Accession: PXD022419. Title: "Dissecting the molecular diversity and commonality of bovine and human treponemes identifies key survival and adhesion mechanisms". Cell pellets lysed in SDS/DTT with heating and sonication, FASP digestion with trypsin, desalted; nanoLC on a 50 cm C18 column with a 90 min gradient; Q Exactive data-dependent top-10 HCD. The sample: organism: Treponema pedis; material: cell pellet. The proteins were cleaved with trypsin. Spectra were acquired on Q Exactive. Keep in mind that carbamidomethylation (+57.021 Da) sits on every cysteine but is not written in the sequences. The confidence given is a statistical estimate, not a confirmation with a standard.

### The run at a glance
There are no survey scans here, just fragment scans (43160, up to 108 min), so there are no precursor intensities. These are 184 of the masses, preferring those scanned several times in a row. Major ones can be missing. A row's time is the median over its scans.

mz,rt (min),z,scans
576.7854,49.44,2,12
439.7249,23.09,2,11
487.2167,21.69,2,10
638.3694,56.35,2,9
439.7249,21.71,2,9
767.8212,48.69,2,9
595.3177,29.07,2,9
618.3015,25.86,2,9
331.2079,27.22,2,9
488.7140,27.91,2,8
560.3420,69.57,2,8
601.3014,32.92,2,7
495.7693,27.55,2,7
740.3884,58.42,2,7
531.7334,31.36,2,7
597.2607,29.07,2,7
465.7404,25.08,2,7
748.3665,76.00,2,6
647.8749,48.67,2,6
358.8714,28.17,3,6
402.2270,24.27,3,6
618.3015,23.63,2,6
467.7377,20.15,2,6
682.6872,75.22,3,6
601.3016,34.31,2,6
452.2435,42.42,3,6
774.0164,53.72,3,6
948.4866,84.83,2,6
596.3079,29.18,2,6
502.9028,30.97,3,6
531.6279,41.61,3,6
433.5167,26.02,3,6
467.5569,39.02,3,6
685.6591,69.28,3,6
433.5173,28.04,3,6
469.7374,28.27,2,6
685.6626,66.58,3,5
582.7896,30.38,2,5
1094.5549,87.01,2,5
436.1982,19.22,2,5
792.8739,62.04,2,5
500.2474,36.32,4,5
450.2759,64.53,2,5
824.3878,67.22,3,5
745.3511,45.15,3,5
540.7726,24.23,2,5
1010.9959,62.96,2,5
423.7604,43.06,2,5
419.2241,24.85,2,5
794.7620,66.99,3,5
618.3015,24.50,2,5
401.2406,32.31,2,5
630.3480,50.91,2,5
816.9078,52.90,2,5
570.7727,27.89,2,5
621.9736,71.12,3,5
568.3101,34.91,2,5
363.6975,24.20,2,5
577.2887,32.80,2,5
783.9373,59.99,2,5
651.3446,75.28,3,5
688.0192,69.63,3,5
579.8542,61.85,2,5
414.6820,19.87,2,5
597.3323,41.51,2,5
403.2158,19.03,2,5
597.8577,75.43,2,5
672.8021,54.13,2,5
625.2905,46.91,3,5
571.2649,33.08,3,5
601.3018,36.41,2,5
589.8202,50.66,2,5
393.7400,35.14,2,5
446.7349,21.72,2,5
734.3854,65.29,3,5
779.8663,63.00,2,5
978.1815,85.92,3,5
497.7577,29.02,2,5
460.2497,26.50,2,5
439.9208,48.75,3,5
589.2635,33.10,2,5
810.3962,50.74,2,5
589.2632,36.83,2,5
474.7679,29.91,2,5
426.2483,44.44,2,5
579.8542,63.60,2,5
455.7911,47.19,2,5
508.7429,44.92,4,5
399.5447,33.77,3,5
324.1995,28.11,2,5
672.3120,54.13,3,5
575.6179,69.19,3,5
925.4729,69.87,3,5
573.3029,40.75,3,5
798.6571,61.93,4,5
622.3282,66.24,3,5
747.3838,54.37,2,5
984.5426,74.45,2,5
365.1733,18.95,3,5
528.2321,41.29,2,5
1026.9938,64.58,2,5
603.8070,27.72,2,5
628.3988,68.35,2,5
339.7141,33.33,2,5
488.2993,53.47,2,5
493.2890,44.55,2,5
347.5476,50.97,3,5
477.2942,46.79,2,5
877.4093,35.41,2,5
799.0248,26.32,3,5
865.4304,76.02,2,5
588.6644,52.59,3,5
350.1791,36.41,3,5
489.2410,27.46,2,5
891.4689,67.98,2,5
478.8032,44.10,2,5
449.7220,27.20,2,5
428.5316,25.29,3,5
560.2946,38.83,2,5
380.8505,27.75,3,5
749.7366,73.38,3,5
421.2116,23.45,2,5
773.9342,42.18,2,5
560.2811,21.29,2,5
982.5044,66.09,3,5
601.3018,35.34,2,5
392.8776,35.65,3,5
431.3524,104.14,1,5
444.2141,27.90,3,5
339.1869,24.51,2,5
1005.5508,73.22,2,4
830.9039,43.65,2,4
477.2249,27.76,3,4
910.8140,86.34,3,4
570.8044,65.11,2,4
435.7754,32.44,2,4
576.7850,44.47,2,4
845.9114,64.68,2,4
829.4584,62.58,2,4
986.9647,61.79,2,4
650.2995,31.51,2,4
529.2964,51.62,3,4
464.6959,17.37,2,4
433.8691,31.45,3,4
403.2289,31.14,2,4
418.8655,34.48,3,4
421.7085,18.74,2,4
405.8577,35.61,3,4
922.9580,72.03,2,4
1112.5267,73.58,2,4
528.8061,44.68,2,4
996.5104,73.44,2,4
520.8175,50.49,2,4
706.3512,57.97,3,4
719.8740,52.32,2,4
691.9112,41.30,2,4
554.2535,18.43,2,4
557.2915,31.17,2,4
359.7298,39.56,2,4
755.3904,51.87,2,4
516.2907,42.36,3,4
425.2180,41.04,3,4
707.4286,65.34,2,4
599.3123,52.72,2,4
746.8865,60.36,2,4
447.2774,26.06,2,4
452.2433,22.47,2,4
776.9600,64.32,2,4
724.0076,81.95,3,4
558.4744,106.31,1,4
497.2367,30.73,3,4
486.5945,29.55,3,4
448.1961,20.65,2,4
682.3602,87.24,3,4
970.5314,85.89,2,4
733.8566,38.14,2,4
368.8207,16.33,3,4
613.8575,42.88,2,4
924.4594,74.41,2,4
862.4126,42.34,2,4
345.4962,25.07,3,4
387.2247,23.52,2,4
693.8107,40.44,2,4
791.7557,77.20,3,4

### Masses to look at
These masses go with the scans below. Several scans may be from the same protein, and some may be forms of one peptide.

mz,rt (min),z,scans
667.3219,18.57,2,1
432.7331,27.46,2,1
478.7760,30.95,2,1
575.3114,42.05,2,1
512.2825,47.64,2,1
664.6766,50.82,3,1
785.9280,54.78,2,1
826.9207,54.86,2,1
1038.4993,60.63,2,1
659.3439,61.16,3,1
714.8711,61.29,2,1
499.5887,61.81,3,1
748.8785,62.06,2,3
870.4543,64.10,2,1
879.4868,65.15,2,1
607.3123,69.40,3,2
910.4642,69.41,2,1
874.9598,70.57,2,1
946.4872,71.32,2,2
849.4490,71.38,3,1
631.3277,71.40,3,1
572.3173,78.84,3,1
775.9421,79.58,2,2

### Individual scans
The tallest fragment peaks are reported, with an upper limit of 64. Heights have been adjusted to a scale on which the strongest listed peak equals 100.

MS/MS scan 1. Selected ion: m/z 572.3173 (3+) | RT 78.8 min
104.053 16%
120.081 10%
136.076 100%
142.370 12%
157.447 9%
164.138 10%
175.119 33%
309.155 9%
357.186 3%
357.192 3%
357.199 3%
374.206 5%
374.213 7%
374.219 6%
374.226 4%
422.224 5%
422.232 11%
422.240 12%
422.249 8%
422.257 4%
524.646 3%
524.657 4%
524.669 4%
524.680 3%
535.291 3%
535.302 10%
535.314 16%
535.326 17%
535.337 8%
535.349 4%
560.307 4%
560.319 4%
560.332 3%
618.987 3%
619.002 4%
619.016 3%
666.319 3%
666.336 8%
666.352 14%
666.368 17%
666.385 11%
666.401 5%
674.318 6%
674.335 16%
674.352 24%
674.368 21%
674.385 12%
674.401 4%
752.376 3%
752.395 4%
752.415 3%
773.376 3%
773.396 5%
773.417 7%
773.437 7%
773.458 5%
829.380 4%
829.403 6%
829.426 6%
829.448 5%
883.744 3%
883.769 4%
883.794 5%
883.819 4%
Suggested sequence: PGPGLIMYIVNSVAQR (99%)
From: Electron transfer flavoprotein-quinoneoxidoreductase ydiS (TPE_1241, S6A3N8, Treponema pedis)
Interpreted peaks: [(175.119, "y1"), (374.213, "y3"), (560.319, "y5"), (674.352, "y6"), (773.417, "y7"), (309.155, "b4"), (422.240, "b5"), (535.326, "b6"), (666.368, "b7"), (829.426, "b8"), (357.186, "y3-NH3"), (104.053, "immonium M"), (136.076, "immonium Y")]

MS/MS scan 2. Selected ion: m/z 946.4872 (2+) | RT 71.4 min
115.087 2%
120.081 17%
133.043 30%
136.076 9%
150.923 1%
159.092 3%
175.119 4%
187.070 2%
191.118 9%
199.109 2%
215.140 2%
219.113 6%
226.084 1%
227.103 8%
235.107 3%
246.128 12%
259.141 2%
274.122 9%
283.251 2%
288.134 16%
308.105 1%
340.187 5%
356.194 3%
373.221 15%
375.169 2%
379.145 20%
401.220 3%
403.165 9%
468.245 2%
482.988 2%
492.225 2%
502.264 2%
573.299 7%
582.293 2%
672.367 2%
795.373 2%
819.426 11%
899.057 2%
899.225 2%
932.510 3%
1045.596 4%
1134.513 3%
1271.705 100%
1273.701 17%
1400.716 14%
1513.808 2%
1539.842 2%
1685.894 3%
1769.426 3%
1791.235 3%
Suggested sequence: AFCLEPELLFVAEPTR (99%)
From: Monosaccharide-transporting ATPase (TPE_2480, S5ZQL0, Treponema pedis)
Interpreted peaks: [(175.119, "y1"), (373.221, "y3"), (502.264, "y4"), (573.299, "y5"), (672.367, "y6"), (819.426, "y7"), (932.510, "y8"), (1045.596, "y9"), (1271.705, "y11"), (1400.716, "y12"), (1513.808, "y13"), (219.113, "b2"), (379.145, "b3"), (492.225, "b4"), (259.141, "y2-NH3"), (356.194, "y3-NH3"), (191.118, "a2"), (199.109, "PT internal"), (227.103, "EP internal"), (246.128, "CL-CO internal"), (274.122, "CL internal"), (308.105, "FC internal"), (340.187, "LEP internal"), (403.165, "CLE internal"), (120.081, "immonium F"), (133.043, "immonium C(cam)")]

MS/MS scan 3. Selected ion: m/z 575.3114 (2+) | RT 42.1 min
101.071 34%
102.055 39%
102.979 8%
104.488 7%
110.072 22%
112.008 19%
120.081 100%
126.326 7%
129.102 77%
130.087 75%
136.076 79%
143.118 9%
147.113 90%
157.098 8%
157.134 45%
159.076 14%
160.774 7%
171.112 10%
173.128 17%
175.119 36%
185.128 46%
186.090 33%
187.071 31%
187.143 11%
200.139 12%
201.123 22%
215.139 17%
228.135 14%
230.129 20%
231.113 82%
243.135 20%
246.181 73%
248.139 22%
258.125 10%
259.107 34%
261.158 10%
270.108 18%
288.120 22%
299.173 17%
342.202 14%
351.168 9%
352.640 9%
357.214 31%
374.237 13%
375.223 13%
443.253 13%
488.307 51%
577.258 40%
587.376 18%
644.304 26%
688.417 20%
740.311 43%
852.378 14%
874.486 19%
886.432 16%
Suggested sequence: QFGETVLEVK (99%)
From: Monosaccharide-transporting ATPase (TPE_2480, S5ZQL0, Treponema pedis)
Interpreted peaks: [(147.113, "y1"), (246.181, "y2"), (375.223, "y3"), (488.307, "y4"), (587.376, "y5"), (688.417, "y6"), (874.486, "y8"), (129.102, "y1-H2O"), (130.087, "y1-NH3"), (357.214, "y3-H2O"), (258.125, "b2-H2O"), (259.107, "b2-NH3"), (644.304, "b6-H2O"), (886.432, "b8-H2O"), (101.071, "a1"), (248.139, "a2"), (159.076, "GE-CO internal"), (173.128, "TV-CO internal"), (187.071, "GE internal"), (201.123, "TV internal"), (215.139, "LE-CO internal"), (243.135, "LE internal"), (270.108, "GET-H2O internal"), (288.120, "GET internal"), (342.202, "VLE internal"), (443.253, "ETVL internal"), (102.055, "immonium E"), (120.081, "immonium F")]

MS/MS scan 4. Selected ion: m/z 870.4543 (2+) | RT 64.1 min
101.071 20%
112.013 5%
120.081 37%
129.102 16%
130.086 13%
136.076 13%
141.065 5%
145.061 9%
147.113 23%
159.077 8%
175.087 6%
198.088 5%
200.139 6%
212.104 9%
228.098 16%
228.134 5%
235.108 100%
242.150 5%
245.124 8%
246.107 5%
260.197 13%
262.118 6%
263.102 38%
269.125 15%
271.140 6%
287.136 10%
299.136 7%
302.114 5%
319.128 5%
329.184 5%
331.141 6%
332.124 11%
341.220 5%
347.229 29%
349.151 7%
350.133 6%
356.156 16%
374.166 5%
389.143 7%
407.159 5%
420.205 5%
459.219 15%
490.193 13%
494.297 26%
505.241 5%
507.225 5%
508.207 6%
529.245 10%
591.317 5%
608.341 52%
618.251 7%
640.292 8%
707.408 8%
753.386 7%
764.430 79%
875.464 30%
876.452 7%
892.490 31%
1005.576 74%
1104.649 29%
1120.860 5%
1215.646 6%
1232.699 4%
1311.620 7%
Suggested sequence: DFSGTQVLQGVNFSLK (99%)
From: Monosaccharide-transporting ATPase (TPE_2480, S5ZQL0, Treponema pedis)
Interpreted peaks: [(147.113, "y1"), (260.197, "y2"), (347.229, "y3"), (494.297, "y4"), (608.341, "y5"), (707.408, "y6"), (764.430, "y7"), (892.490, "y8"), (1005.576, "y9"), (1104.649, "y10"), (1232.699, "y11"), (263.102, "b2"), (350.133, "b3"), (407.159, "b4"), (508.207, "b5"), (129.102, "y1-H2O"), (130.086, "y1-NH3"), (591.317, "y5-NH3"), (875.464, "y8-NH3"), (332.124, "b3-H2O"), (389.143, "b4-H2O"), (490.193, "b5-H2O"), (618.251, "b6-H2O"), (235.108, "a2"), (141.065, "GT-H2O internal"), (145.061, "SG internal"), (159.077, "GT internal"), (200.139, "QV-CO internal"), (228.098, "SGT-H2O internal"), (228.134, "QV internal"), (242.150, "LQ internal"), (246.107, "SGT internal"), (262.118, "NF internal"), (269.125, "GTQ-H2O internal"), (271.140, "GVN internal"), (287.136, "GTQ internal"), (329.184, "TQV internal"), (331.141, "NFS-H2O internal"), (341.220, "QVL internal"), (349.151, "NFS internal"), (374.166, "SGTQ internal"), (101.071, "immonium Q"), (120.081, "immonium F")]

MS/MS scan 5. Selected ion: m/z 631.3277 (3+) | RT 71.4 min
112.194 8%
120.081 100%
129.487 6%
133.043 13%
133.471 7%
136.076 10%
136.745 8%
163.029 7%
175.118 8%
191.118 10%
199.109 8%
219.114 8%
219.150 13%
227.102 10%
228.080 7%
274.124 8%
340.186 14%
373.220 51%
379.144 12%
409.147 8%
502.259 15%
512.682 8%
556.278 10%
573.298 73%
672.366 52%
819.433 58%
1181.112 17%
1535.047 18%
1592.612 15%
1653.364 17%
The same neutral mass as scan 2, in a different charge state and at about the same time. The peaks in common include that scan's b2, b3, y1, y3, y4, y5, y6 and y7.
Suggested sequence: AFCLEPELLFVAEPTR (99%)
From: Monosaccharide-transporting ATPase (TPE_2480, S5ZQL0, Treponema pedis)
Interpreted peaks: [(175.118, "y1"), (373.220, "y3"), (502.259, "y4"), (573.298, "y5"), (672.366, "y6"), (819.433, "y7"), (219.114, "b2"), (379.144, "b3"), (556.278, "y5-NH3"), (191.118, "a2"), (199.109, "PT internal"), (227.102, "EP internal"), (274.124, "CL internal"), (340.186, "LEP internal"), (120.081, "immonium F"), (133.043, "immonium C(cam)")]

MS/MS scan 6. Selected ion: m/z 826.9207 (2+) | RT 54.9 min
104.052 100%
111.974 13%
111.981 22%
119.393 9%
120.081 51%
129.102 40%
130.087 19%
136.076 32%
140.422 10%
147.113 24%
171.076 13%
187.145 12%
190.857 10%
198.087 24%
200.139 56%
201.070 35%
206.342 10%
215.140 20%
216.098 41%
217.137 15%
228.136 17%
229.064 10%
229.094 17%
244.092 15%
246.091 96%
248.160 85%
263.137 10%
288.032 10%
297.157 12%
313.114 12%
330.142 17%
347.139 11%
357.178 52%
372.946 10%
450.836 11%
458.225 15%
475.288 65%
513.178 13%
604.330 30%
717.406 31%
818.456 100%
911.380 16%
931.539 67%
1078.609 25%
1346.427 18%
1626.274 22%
Suggested sequence: MNTNNFLTLENITK (99%)
From: Monosaccharide-transporting ATPase (TPE_2480, S5ZQL0, Treponema pedis)
Interpreted peaks: [(147.113, "y1"), (248.160, "y2"), (475.288, "y4"), (604.330, "y5"), (818.456, "y7"), (931.539, "y8"), (1078.609, "y9"), (246.091, "b2"), (347.139, "b3"), (129.102, "y1-H2O"), (130.087, "y1-NH3"), (229.064, "b2-NH3"), (187.145, "LT-CO internal"), (198.087, "NT-H2O internal"), (200.139, "NI-CO internal"), (215.140, "LT internal"), (216.098, "NT internal"), (228.136, "NI internal"), (229.094, "NN internal"), (244.092, "EN internal"), (330.142, "NTN internal"), (357.178, "LEN internal"), (458.225, "TLEN internal"), (104.052, "immonium M"), (120.081, "immonium F")]

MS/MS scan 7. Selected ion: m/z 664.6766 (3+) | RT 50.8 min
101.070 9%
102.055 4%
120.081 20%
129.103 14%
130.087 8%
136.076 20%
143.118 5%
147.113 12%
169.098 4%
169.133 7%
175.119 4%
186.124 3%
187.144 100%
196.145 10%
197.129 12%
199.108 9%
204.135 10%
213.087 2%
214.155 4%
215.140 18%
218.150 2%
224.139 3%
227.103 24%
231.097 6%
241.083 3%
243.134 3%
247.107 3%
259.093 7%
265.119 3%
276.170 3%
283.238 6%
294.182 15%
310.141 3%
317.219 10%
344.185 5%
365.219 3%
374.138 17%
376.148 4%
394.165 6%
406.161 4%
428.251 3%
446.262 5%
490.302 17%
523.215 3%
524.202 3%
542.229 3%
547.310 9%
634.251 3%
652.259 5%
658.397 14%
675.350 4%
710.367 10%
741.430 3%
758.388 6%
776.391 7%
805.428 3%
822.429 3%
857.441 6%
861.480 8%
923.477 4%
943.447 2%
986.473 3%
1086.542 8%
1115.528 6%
Suggested sequence: REIFETLPEM(ox)VNDIAAK (90%)
From: Electron transfer flavoprotein-quinoneoxidoreductase ydiS (TPE_1241, S6A3N8, Treponema pedis)
Interpreted peaks: [(147.113, "y1"), (218.150, "y2"), (675.350, "b5"), (776.391, "b6"), (129.103, "y1-H2O"), (130.087, "y1-NH3"), (758.388, "b6-H2O"), (102.055, "immonium E"), (120.081, "immonium F")]
Likely co-fragmented peptide: TIEEFYTELGK [z=2] - y2 204.135, b2 215.140, y3 317.219, y4 446.262, y5 547.310, y6 710.367, y7 857.441, y9 1115.528

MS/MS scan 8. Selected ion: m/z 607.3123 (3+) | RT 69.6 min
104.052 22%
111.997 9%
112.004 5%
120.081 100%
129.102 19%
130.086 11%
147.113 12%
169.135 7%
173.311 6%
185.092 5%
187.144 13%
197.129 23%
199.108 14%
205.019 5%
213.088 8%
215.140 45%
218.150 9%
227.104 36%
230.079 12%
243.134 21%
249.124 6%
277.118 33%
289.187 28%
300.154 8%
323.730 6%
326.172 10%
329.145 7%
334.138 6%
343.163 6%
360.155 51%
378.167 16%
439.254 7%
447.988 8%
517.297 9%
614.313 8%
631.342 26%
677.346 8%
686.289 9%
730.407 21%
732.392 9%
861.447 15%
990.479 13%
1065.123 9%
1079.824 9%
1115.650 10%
Suggested sequence: EIFETLPEMVNDIAAK (99%)
From: Electron transfer flavoprotein-quinoneoxidoreductase ydiS (TPE_1241, S6A3N8, Treponema pedis)
Interpreted peaks: [(147.113, "y1"), (218.150, "y2"), (289.187, "y3"), (517.297, "y5"), (631.342, "y6"), (730.407, "y7"), (861.447, "y8"), (990.479, "y9"), (243.134, "b2"), (129.102, "y1-H2O"), (130.086, "y1-NH3"), (614.313, "y6-NH3"), (215.140, "a2"), (199.108, "PE-CO internal"), (227.104, "PE internal"), (230.079, "ND internal"), (249.124, "FE-CO internal"), (277.118, "FE internal"), (300.154, "DIA internal"), (329.145, "VND internal"), (343.163, "NDI internal"), (360.155, "FET-H2O internal"), (378.167, "FET internal"), (104.052, "immonium M"), (120.081, "immonium F")]

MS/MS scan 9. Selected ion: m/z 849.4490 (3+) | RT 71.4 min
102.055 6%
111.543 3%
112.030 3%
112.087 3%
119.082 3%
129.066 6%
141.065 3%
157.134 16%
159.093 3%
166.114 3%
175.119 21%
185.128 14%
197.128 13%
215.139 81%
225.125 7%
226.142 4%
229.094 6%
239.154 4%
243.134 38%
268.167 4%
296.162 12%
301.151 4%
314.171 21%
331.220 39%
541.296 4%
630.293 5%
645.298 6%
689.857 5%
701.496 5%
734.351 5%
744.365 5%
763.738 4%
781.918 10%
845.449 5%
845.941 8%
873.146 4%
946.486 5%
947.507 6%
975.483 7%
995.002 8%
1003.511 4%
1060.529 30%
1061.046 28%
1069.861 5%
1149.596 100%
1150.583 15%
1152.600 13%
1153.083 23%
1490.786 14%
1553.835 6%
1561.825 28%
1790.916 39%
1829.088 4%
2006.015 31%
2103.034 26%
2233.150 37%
Suggested sequence: EIALNNTTQALLDGLAFVSEDRR (99%)
From: Monosaccharide-transporting ATPase (TPE_2480, S5ZQL0, Treponema pedis)
Interpreted peaks: [(175.119, "y1"), (331.220, "y2"), (166.114, "y2++"), (1149.596, "y10"), (1490.786, "y13"), (1561.825, "y14"), (845.449, "y15++"), (1790.916, "y16"), (946.486, "y17++"), (2006.015, "y18"), (1003.511, "y18++"), (1060.529, "y19++"), (2233.150, "y20"), (1152.600, "y21++"), (243.134, "b2"), (314.171, "b3"), (541.296, "b5"), (645.298, "y5-NH3"), (744.365, "y6-NH3"), (995.002, "y18-NH3++"), (2103.034, "y19-NH3"), (225.125, "b2-H2O"), (296.162, "b3-H2O"), (102.055, "a1"), (215.139, "a2"), (157.134, "IA-CO internal"), (185.128, "IA internal"), (229.094, "NN internal"), (301.151, "TQA internal"), (112.087, "immonium R-NH3")]

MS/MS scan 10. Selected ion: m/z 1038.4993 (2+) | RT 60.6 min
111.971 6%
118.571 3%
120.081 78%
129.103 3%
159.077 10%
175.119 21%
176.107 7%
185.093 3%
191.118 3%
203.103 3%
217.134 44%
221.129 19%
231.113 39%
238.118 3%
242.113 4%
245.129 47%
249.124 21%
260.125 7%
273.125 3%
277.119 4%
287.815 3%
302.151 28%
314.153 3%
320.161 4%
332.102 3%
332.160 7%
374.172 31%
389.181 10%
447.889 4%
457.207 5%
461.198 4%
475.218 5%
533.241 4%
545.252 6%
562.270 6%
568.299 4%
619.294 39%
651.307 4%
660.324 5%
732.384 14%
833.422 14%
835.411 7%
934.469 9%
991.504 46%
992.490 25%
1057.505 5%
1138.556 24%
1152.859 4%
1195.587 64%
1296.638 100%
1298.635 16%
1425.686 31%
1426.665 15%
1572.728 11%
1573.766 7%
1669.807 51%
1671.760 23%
Suggested sequence: FTASPFETGFGTTIGNCLR (99%)
From: DNA-directed RNA polymerase subunit alpha (rpoA, A0AA87THD9, Treponema medium)
Interpreted peaks: [(175.119, "y1"), (562.270, "y4"), (619.294, "y5"), (732.384, "y6"), (833.422, "y7"), (934.469, "y8"), (991.504, "y9"), (1138.556, "y10"), (1195.587, "y11"), (1296.638, "y12"), (1425.686, "y13"), (1572.728, "y14"), (1669.807, "y15"), (835.411, "y15++"), (249.124, "b2"), (320.161, "b3"), (651.307, "b6"), (545.252, "y4-NH3"), (231.113, "b2-H2O"), (302.151, "b3-H2O"), (389.181, "b4-H2O"), (221.129, "a2"), (159.077, "AS internal"), (185.093, "SP internal"), (203.103, "TT internal"), (217.134, "PF-CO internal"), (242.113, "TAS-H2O internal"), (245.129, "PF internal"), (260.125, "TAS internal"), (277.119, "FE internal"), (314.153, "SPF-H2O internal"), (332.102, "GNC internal"), (332.160, "SPF internal"), (374.172, "PFE internal"), (475.218, "PFET internal"), (120.081, "immonium F")]

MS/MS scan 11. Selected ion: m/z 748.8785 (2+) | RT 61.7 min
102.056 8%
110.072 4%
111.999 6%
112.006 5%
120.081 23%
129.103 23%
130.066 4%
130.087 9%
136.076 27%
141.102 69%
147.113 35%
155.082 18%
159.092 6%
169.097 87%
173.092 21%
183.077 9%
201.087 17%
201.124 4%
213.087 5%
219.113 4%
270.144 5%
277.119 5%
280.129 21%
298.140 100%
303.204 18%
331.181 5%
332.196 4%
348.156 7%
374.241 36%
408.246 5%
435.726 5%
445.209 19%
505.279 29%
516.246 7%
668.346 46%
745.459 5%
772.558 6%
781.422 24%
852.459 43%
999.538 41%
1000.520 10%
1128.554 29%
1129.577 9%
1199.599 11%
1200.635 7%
Suggested sequence: EAPAEFALYMAGVK (99%)
From: Monosaccharide-transporting ATPase (TPE_2480, S5ZQL0, Treponema pedis)
Interpreted peaks: [(147.113, "y1"), (303.204, "y3"), (374.241, "y4"), (505.279, "y5"), (668.346, "y6"), (781.422, "y7"), (852.459, "y8"), (999.538, "y9"), (1128.554, "y10"), (1199.599, "y11"), (201.087, "b2"), (298.140, "b3"), (129.103, "y1-H2O"), (130.087, "y1-NH3"), (183.077, "b2-H2O"), (280.129, "b3-H2O"), (102.056, "a1"), (173.092, "a2"), (270.144, "a3"), (141.102, "AP-CO internal"), (169.097, "AP internal"), (219.113, "FA internal"), (277.119, "EF internal"), (332.196, "FAL internal"), (348.156, "AEF internal"), (445.209, "PAEF internal"), (516.246, "PAEFA internal"), (120.081, "immonium F"), (136.076, "immonium Y")]

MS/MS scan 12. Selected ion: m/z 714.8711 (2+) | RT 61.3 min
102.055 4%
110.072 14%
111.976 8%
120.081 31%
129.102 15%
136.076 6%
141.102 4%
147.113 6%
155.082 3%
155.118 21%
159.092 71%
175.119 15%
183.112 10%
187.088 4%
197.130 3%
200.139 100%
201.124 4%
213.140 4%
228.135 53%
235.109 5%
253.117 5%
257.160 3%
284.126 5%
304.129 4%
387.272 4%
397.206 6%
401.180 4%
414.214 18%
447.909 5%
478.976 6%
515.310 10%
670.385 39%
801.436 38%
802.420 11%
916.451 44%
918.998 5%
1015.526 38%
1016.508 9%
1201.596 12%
Suggested sequence: NLWVDMPGELVR (99%)
From: Monosaccharide-transporting ATPase (TPE_2480, S5ZQL0, Treponema pedis)
Interpreted peaks: [(175.119, "y1"), (387.272, "y3"), (670.385, "y6"), (801.436, "y7"), (916.451, "y8"), (1015.526, "y9"), (1201.596, "y10"), (228.135, "b2"), (414.214, "b3"), (257.160, "y2-NH3"), (200.139, "a2"), (155.082, "PG internal"), (284.126, "PGE internal"), (397.206, "PGEL internal"), (401.180, "WVD internal"), (102.055, "immonium E"), (159.092, "immonium W")]

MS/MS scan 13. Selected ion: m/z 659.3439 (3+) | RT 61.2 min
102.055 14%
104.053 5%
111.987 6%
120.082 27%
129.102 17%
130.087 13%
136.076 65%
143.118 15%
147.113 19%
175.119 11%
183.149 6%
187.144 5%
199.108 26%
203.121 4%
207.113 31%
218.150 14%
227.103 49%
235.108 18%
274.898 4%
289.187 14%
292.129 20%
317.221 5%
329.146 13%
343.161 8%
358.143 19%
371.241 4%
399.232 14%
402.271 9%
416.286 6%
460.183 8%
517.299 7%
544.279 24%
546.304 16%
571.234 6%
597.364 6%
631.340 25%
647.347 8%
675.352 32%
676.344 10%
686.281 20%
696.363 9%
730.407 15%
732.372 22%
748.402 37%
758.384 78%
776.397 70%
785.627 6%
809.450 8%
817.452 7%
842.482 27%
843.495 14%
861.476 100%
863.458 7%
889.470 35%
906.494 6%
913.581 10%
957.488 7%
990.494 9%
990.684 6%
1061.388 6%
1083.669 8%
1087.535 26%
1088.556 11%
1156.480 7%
Relative to scan 7, the neutral mass is about 16.00 Da lighter. Shared peaks include that scan's b5, b6, y1 and y2.
Suggested sequence: REIFETLPEMVNDIAAK (99%)
From: Electron transfer flavoprotein-quinoneoxidoreductase ydiS (TPE_1241, S6A3N8, Treponema pedis)
Interpreted peaks: [(147.113, "y1"), (218.150, "y2"), (289.187, "y3"), (402.271, "y4"), (517.299, "y5"), (631.340, "y6"), (730.407, "y7"), (990.494, "y9"), (1087.535, "y10"), (544.279, "y10++"), (399.232, "b3"), (546.304, "b4"), (675.352, "b5"), (776.397, "b6"), (889.470, "b7"), (129.102, "y1-H2O"), (130.087, "y1-NH3"), (758.384, "b6-H2O"), (371.241, "a3"), (647.347, "a5"), (748.402, "a6"), (329.146, "VND internal"), (343.161, "NDI internal"), (358.143, "PEM internal"), (460.183, "MVND internal"), (686.281, "PEMVND internal"), (102.055, "immonium E"), (104.053, "immonium M"), (120.082, "immonium F")]

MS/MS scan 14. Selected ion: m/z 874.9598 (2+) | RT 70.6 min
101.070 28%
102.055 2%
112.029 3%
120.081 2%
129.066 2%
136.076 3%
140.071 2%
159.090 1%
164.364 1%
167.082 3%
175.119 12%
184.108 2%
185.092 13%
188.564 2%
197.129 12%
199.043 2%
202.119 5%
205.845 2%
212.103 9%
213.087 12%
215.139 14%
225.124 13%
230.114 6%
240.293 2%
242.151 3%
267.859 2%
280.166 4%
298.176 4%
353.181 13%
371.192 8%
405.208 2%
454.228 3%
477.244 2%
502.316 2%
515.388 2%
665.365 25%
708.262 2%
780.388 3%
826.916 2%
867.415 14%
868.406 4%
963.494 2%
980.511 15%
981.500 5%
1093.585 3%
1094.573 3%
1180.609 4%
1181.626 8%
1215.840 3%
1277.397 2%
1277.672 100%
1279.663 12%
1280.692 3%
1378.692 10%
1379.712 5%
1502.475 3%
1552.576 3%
Suggested sequence: ELQTPSILSDLFTER (99%)
From: Monosaccharide-transporting ATPase (TPE_2480, S5ZQL0, Treponema pedis)
Interpreted peaks: [(175.119, "y1"), (405.208, "y3"), (665.365, "y5"), (780.388, "y6"), (867.415, "y7"), (980.511, "y8"), (1093.585, "y9"), (1180.609, "y10"), (1277.672, "y11"), (371.192, "b3"), (225.124, "b2-H2O"), (353.181, "b3-H2O"), (454.228, "b4-H2O"), (102.055, "a1"), (215.139, "a2"), (167.082, "PS-H2O internal"), (185.092, "PS internal"), (202.119, "QT-CO internal"), (212.103, "QT-H2O internal"), (230.114, "QT internal"), (242.151, "LQ internal"), (280.166, "PSI-H2O internal"), (298.176, "PSI internal"), (101.070, "immonium Q"), (120.081, "immonium F")]

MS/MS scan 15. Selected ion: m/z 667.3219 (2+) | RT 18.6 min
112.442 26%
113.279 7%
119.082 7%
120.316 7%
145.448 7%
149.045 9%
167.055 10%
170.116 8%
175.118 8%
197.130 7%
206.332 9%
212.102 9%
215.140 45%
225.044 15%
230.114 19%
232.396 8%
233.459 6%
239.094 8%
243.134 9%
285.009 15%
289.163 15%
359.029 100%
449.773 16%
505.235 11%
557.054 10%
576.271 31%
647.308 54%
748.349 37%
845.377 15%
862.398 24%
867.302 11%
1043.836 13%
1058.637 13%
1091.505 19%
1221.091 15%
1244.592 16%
Suggested sequence: EITQNTAASENR (99%)
From: Monosaccharide-transporting ATPase (TPE_2480, S5ZQL0, Treponema pedis)
Interpreted peaks: [(175.118, "y1"), (289.163, "y2"), (505.235, "y4"), (576.271, "y5"), (647.308, "y6"), (748.349, "y7"), (862.398, "y8"), (1091.505, "y10"), (243.134, "b2"), (845.377, "y8-NH3"), (215.140, "a2"), (212.102, "TQ-H2O internal"), (230.114, "TQ internal")]

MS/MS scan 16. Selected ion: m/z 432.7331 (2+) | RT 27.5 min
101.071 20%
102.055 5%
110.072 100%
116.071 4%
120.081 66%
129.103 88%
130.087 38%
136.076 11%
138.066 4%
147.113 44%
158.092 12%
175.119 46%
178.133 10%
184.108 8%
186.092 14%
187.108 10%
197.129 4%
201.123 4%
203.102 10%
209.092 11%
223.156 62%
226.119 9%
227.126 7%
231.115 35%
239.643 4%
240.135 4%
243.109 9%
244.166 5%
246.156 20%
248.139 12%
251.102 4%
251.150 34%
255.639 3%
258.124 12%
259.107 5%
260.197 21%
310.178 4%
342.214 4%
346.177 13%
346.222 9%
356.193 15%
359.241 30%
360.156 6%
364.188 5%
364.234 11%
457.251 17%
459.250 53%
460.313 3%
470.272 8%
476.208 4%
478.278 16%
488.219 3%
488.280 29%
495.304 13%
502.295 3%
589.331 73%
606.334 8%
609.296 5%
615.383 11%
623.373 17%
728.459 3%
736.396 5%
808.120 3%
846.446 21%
Suggested sequence: QFTEIAR (99%)
From: Monosaccharide-transporting ATPase (TPE_2480, S5ZQL0, Treponema pedis)
Interpreted peaks: [(175.119, "y1"), (246.156, "y2"), (359.241, "y3"), (488.280, "y4"), (589.331, "y5"), (736.396, "y6"), (158.092, "y1-NH3"), (342.214, "y3-NH3"), (470.272, "y4-H2O"), (258.124, "b2-H2O"), (259.107, "b2-NH3"), (360.156, "b3-NH3"), (488.219, "b4-H2O"), (101.071, "a1"), (248.139, "a2"), (102.055, "immonium E"), (120.081, "immonium F")]
Likely co-fragmented peptide: HIINQIK [z=2] - y1 147.113, b2 251.150, y2 260.197, b3 364.234, b4 478.278, b5 606.334, y5 615.383

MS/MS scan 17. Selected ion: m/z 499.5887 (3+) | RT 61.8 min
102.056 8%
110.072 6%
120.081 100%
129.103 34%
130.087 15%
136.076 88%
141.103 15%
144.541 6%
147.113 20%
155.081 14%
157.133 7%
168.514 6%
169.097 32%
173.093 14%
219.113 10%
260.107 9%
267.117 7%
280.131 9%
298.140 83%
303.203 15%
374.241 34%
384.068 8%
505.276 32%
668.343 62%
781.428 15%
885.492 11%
Same neutral mass as scan 11, at another charge and at about the same time. The peaks in common include that scan's b3, y1, y3, y4, y5, y6 and y7.
Suggested sequence: EAPAEFALYMAGVK (99%)
From: Monosaccharide-transporting ATPase (TPE_2480, S5ZQL0, Treponema pedis)
Interpreted peaks: [(147.113, "y1"), (303.203, "y3"), (374.241, "y4"), (505.276, "y5"), (668.343, "y6"), (781.428, "y7"), (298.140, "b3"), (129.103, "y1-H2O"), (130.087, "y1-NH3"), (280.131, "b3-H2O"), (102.056, "a1"), (173.093, "a2"), (141.103, "AP-CO internal"), (169.097, "AP internal"), (219.113, "FA internal"), (260.107, "MAG internal"), (120.081, "immonium F"), (136.076, "immonium Y")]

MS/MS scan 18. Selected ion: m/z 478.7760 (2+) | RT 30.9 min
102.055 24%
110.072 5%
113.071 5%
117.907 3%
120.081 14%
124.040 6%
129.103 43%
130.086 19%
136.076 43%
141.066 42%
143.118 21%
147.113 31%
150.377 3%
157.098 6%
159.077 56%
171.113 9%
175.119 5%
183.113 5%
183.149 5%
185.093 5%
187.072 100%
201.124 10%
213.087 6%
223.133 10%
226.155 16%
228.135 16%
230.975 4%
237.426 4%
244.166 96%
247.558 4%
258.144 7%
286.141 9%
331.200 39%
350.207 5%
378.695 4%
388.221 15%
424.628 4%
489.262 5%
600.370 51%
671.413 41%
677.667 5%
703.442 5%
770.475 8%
Suggested sequence: GEVAGVLSPK (99%)
From: Monosaccharide-transporting ATPase (TPE_2480, S5ZQL0, Treponema pedis)
Interpreted peaks: [(147.113, "y1"), (244.166, "y2"), (331.200, "y3"), (600.370, "y6"), (671.413, "y7"), (770.475, "y8"), (187.072, "b2"), (286.141, "b3"), (129.103, "y1-H2O"), (130.086, "y1-NH3"), (226.155, "y2-H2O"), (159.077, "a2"), (258.144, "a3"), (143.118, "VA-CO internal"), (157.098, "GV internal"), (171.113, "VA internal"), (183.113, "LS-H2O internal"), (185.093, "SP internal"), (201.124, "LS internal"), (228.135, "VAG internal"), (102.055, "immonium E")]

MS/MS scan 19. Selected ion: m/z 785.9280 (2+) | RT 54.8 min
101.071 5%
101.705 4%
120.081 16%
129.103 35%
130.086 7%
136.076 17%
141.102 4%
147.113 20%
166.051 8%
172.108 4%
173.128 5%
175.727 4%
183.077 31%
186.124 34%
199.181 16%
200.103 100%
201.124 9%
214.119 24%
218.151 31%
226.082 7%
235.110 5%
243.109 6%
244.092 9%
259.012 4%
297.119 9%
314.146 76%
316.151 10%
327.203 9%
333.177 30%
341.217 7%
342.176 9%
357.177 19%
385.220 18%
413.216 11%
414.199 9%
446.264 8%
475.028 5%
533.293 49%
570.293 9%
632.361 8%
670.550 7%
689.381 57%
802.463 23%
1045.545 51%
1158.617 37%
Suggested sequence: AQNVLNELGVSIDAK (99%)
From: Monosaccharide-transporting ATPase (TPE_2480, S5ZQL0, Treponema pedis)
Interpreted peaks: [(147.113, "y1"), (218.151, "y2"), (333.177, "y3"), (446.264, "y4"), (533.293, "y5"), (632.361, "y6"), (689.381, "y7"), (802.463, "y8"), (1045.545, "y10"), (1158.617, "y11"), (200.103, "b2"), (314.146, "b3"), (413.216, "b4"), (129.103, "y1-H2O"), (130.086, "y1-NH3"), (201.124, "y2-NH3"), (316.151, "y3-NH3"), (183.077, "b2-NH3"), (297.119, "b3-NH3"), (172.108, "a2"), (385.220, "a4"), (186.124, "NV-CO internal"), (214.119, "NV internal"), (226.082, "NE-H2O internal"), (243.109, "QN internal"), (244.092, "NE internal"), (327.203, "NVL internal"), (342.176, "QNV internal"), (357.177, "LNE internal"), (414.199, "NELG internal"), (101.071, "immonium Q")]

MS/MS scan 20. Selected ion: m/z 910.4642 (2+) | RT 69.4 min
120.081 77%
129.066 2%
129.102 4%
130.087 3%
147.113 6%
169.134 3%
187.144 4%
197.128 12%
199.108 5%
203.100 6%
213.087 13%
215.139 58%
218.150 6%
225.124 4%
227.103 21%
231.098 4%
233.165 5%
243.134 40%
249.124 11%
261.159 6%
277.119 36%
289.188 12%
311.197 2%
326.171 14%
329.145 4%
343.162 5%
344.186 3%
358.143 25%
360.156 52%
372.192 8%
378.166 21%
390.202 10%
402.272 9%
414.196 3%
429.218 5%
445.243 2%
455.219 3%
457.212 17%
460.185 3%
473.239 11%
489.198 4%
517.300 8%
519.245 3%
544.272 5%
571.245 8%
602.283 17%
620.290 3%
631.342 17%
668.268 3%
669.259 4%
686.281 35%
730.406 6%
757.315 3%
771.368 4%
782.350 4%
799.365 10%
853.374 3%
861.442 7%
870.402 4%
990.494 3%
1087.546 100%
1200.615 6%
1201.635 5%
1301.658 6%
Same neutral mass as scan 8, at another charge and at about the same time. Recurring here: scan 8's y1, y2, y3, y5, y6, y7, y8 and y9.
Suggested sequence: EIFETLPEMVNDIAAK (99%)
From: Electron transfer flavoprotein-quinoneoxidoreductase ydiS (TPE_1241, S6A3N8, Treponema pedis)
Interpreted peaks: [(147.113, "y1"), (218.150, "y2"), (289.188, "y3"), (402.272, "y4"), (517.300, "y5"), (631.342, "y6"), (730.406, "y7"), (861.442, "y8"), (990.494, "y9"), (1087.546, "y10"), (544.272, "y10++"), (1200.615, "y11"), (1301.658, "y12"), (243.134, "b2"), (390.202, "b3"), (519.245, "b4"), (620.290, "b5"), (129.102, "y1-H2O"), (130.087, "y1-NH3"), (225.124, "b2-H2O"), (372.192, "b3-H2O"), (602.283, "b5-H2O"), (215.139, "a2"), (199.108, "PE-CO internal"), (213.087, "ET-H2O internal"), (227.103, "PE internal"), (231.098, "ET internal"), (233.165, "IF-CO internal"), (249.124, "FE-CO internal"), (261.159, "IF internal"), (277.119, "FE internal"), (329.145, "VND internal"), (343.162, "NDI internal"), (358.143, "PEM internal"), (360.156, "EMV internal"), (378.166, "FET internal"), (414.196, "NDIA internal"), (457.212, "PEMV internal"), (460.185, "MVND internal"), (686.281, "PEMVND internal"), (120.081, "immonium F")]

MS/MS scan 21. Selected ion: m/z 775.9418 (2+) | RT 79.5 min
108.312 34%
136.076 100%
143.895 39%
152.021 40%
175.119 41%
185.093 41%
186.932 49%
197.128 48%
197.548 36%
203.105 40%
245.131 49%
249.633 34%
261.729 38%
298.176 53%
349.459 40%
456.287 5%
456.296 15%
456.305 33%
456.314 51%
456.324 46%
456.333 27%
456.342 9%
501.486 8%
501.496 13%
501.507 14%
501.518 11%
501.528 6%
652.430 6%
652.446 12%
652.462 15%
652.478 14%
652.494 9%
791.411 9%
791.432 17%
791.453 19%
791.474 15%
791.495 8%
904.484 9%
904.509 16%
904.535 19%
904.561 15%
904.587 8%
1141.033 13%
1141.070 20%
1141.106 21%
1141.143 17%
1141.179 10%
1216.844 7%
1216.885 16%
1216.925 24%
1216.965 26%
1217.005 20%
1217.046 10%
Suggested sequence: TTLMSILFGMPVIK (75%)
From: Monosaccharide-transporting ATPase (TPE_2480, S5ZQL0, Treponema pedis), if the peptide is right
Interpreted peaks: [(456.314, "y4"), (791.453, "y7"), (904.535, "y8"), (203.105, "b2"), (185.093, "b2-H2O"), (298.176, "b3-H2O")]

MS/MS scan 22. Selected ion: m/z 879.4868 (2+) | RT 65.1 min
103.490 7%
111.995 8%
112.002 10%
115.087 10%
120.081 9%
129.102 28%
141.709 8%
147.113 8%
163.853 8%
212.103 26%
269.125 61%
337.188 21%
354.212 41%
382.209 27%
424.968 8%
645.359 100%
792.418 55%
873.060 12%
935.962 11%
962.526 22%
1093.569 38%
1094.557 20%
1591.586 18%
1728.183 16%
Suggested sequence: IGIPNGIMGIFPSGGTVK (90%)
From: Monosaccharide-transporting ATPase (TPE_2480, S5ZQL0, Treponema pedis)
Interpreted peaks: [(147.113, "y1"), (645.359, "y7"), (792.418, "y8"), (962.526, "y10"), (1093.569, "y11"), (129.102, "y1-H2O"), (212.103, "PN internal"), (269.125, "PNG internal"), (382.209, "GIPN internal"), (120.081, "immonium F")]

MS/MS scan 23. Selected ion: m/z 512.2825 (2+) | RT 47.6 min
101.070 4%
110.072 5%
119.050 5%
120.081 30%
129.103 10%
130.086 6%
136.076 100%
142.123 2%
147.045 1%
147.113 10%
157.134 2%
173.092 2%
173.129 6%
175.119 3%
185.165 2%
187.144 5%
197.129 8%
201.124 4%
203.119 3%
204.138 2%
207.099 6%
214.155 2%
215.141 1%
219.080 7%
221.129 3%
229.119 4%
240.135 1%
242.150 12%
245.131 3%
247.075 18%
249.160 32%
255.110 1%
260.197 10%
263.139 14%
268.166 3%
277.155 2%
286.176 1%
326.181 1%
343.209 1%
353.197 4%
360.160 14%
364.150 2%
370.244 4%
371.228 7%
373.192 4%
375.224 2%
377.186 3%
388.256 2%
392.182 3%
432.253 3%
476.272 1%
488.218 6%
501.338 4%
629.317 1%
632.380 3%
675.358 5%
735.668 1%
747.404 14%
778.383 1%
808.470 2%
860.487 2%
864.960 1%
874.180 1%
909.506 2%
Suggested sequence: YIDMLQIK (99%)
From: Monosaccharide-transporting ATPase (TPE_2480, S5ZQL0, Treponema pedis)
Interpreted peaks: [(147.113, "y1"), (260.197, "y2"), (388.256, "y3"), (501.338, "y4"), (632.380, "y5"), (747.404, "y6"), (860.487, "y7"), (277.155, "b2"), (392.182, "b3"), (129.103, "y1-H2O"), (130.086, "y1-NH3"), (370.244, "y3-H2O"), (371.228, "y3-NH3"), (249.160, "a2"), (201.124, "ID-CO internal"), (214.155, "LQ-CO internal"), (219.080, "DM-CO internal"), (229.119, "ID internal"), (242.150, "LQ internal"), (245.131, "ML internal"), (247.075, "DM internal"), (360.160, "IDM internal"), (373.192, "MLQ internal"), (488.218, "DMLQ internal"), (101.070, "immonium Q"), (136.076, "immonium Y")]

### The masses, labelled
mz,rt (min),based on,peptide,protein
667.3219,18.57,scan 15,EITQNTAASENR,Monosaccharide-transporting ATPase (S5ZQL0)
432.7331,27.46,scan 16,QFTEIAR,Monosaccharide-transporting ATPase (S5ZQL0)
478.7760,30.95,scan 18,GEVAGVLSPK,Monosaccharide-transporting ATPase (S5ZQL0)
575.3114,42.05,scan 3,QFGETVLEVK,Monosaccharide-transporting ATPase (S5ZQL0)
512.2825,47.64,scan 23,YIDMLQIK,Monosaccharide-transporting ATPase (S5ZQL0)
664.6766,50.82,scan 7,REIFETLPEM(ox)VNDIAAK,Electron transfer flavoprotein-quinoneoxidoreductase ydiS (S6A3N8)
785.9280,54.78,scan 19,AQNVLNELGVSIDAK,Monosaccharide-transporting ATPase (S5ZQL0)
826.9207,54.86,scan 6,MNTNNFLTLENITK,Monosaccharide-transporting ATPase (S5ZQL0)
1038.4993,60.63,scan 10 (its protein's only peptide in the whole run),FTASPFETGFGTTIGNCLR,rpoA (rests on one peptide)
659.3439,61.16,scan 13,REIFETLPEMVNDIAAK,Electron transfer flavoprotein-quinoneoxidoreductase ydiS (S6A3N8)
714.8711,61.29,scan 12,NLWVDMPGELVR,Monosaccharide-transporting ATPase (S5ZQL0)
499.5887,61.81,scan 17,EAPAEFALYMAGVK,Monosaccharide-transporting ATPase (S5ZQL0)
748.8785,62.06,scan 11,EAPAEFALYMAGVK,Monosaccharide-transporting ATPase (S5ZQL0)
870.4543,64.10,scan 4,DFSGTQVLQGVNFSLK,Monosaccharide-transporting ATPase (S5ZQL0)
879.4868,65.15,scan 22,IGIPNGIMGIFPSGGTVK,Monosaccharide-transporting ATPase (S5ZQL0)
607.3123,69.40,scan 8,EIFETLPEMVNDIAAK,Electron transfer flavoprotein-quinoneoxidoreductase ydiS (S6A3N8)
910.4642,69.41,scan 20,EIFETLPEMVNDIAAK,Electron transfer flavoprotein-quinoneoxidoreductase ydiS (S6A3N8)
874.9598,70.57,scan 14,ELQTPSILSDLFTER,Monosaccharide-transporting ATPase (S5ZQL0)
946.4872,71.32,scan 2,AFCLEPELLFVAEPTR,Monosaccharide-transporting ATPase (S5ZQL0)
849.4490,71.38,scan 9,EIALNNTTQALLDGLAFVSEDRR,Monosaccharide-transporting ATPase (S5ZQL0)
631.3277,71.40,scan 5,AFCLEPELLFVAEPTR,Monosaccharide-transporting ATPase (S5ZQL0)
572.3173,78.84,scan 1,PGPGLIMYIVNSVAQR,Electron transfer flavoprotein-quinoneoxidoreductase ydiS (S6A3N8)
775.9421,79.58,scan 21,TTLMSILFGMPVIK (uncertain),"Monosaccharide-transporting ATPase (S5ZQL0), if the peptide is right"

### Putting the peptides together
- Scans 1, 7, 8, 13 and 20: 3 peptides of Electron transfer flavoprotein-quinoneoxidoreductase ydiS (TPE_1241, S6A3N8, Treponema pedis). These scans cover residues 375-391 and 399-414 of its 431 residues.
- Scans 2, 3, 4, 5, 6, 9, 11, 12, 14, 15, 16, 17, 18, 19, 22 and 23: 14 peptides of Monosaccharide-transporting ATPase (TPE_2480, S5ZQL0, Treponema pedis). These scans cover residues 13-42, 124-138, 151-165, 177-183, 271-304, 327-344, 349-371, 420-427, 451-466 and 514-537 of its 537 residues. Scan 21 may belong here too.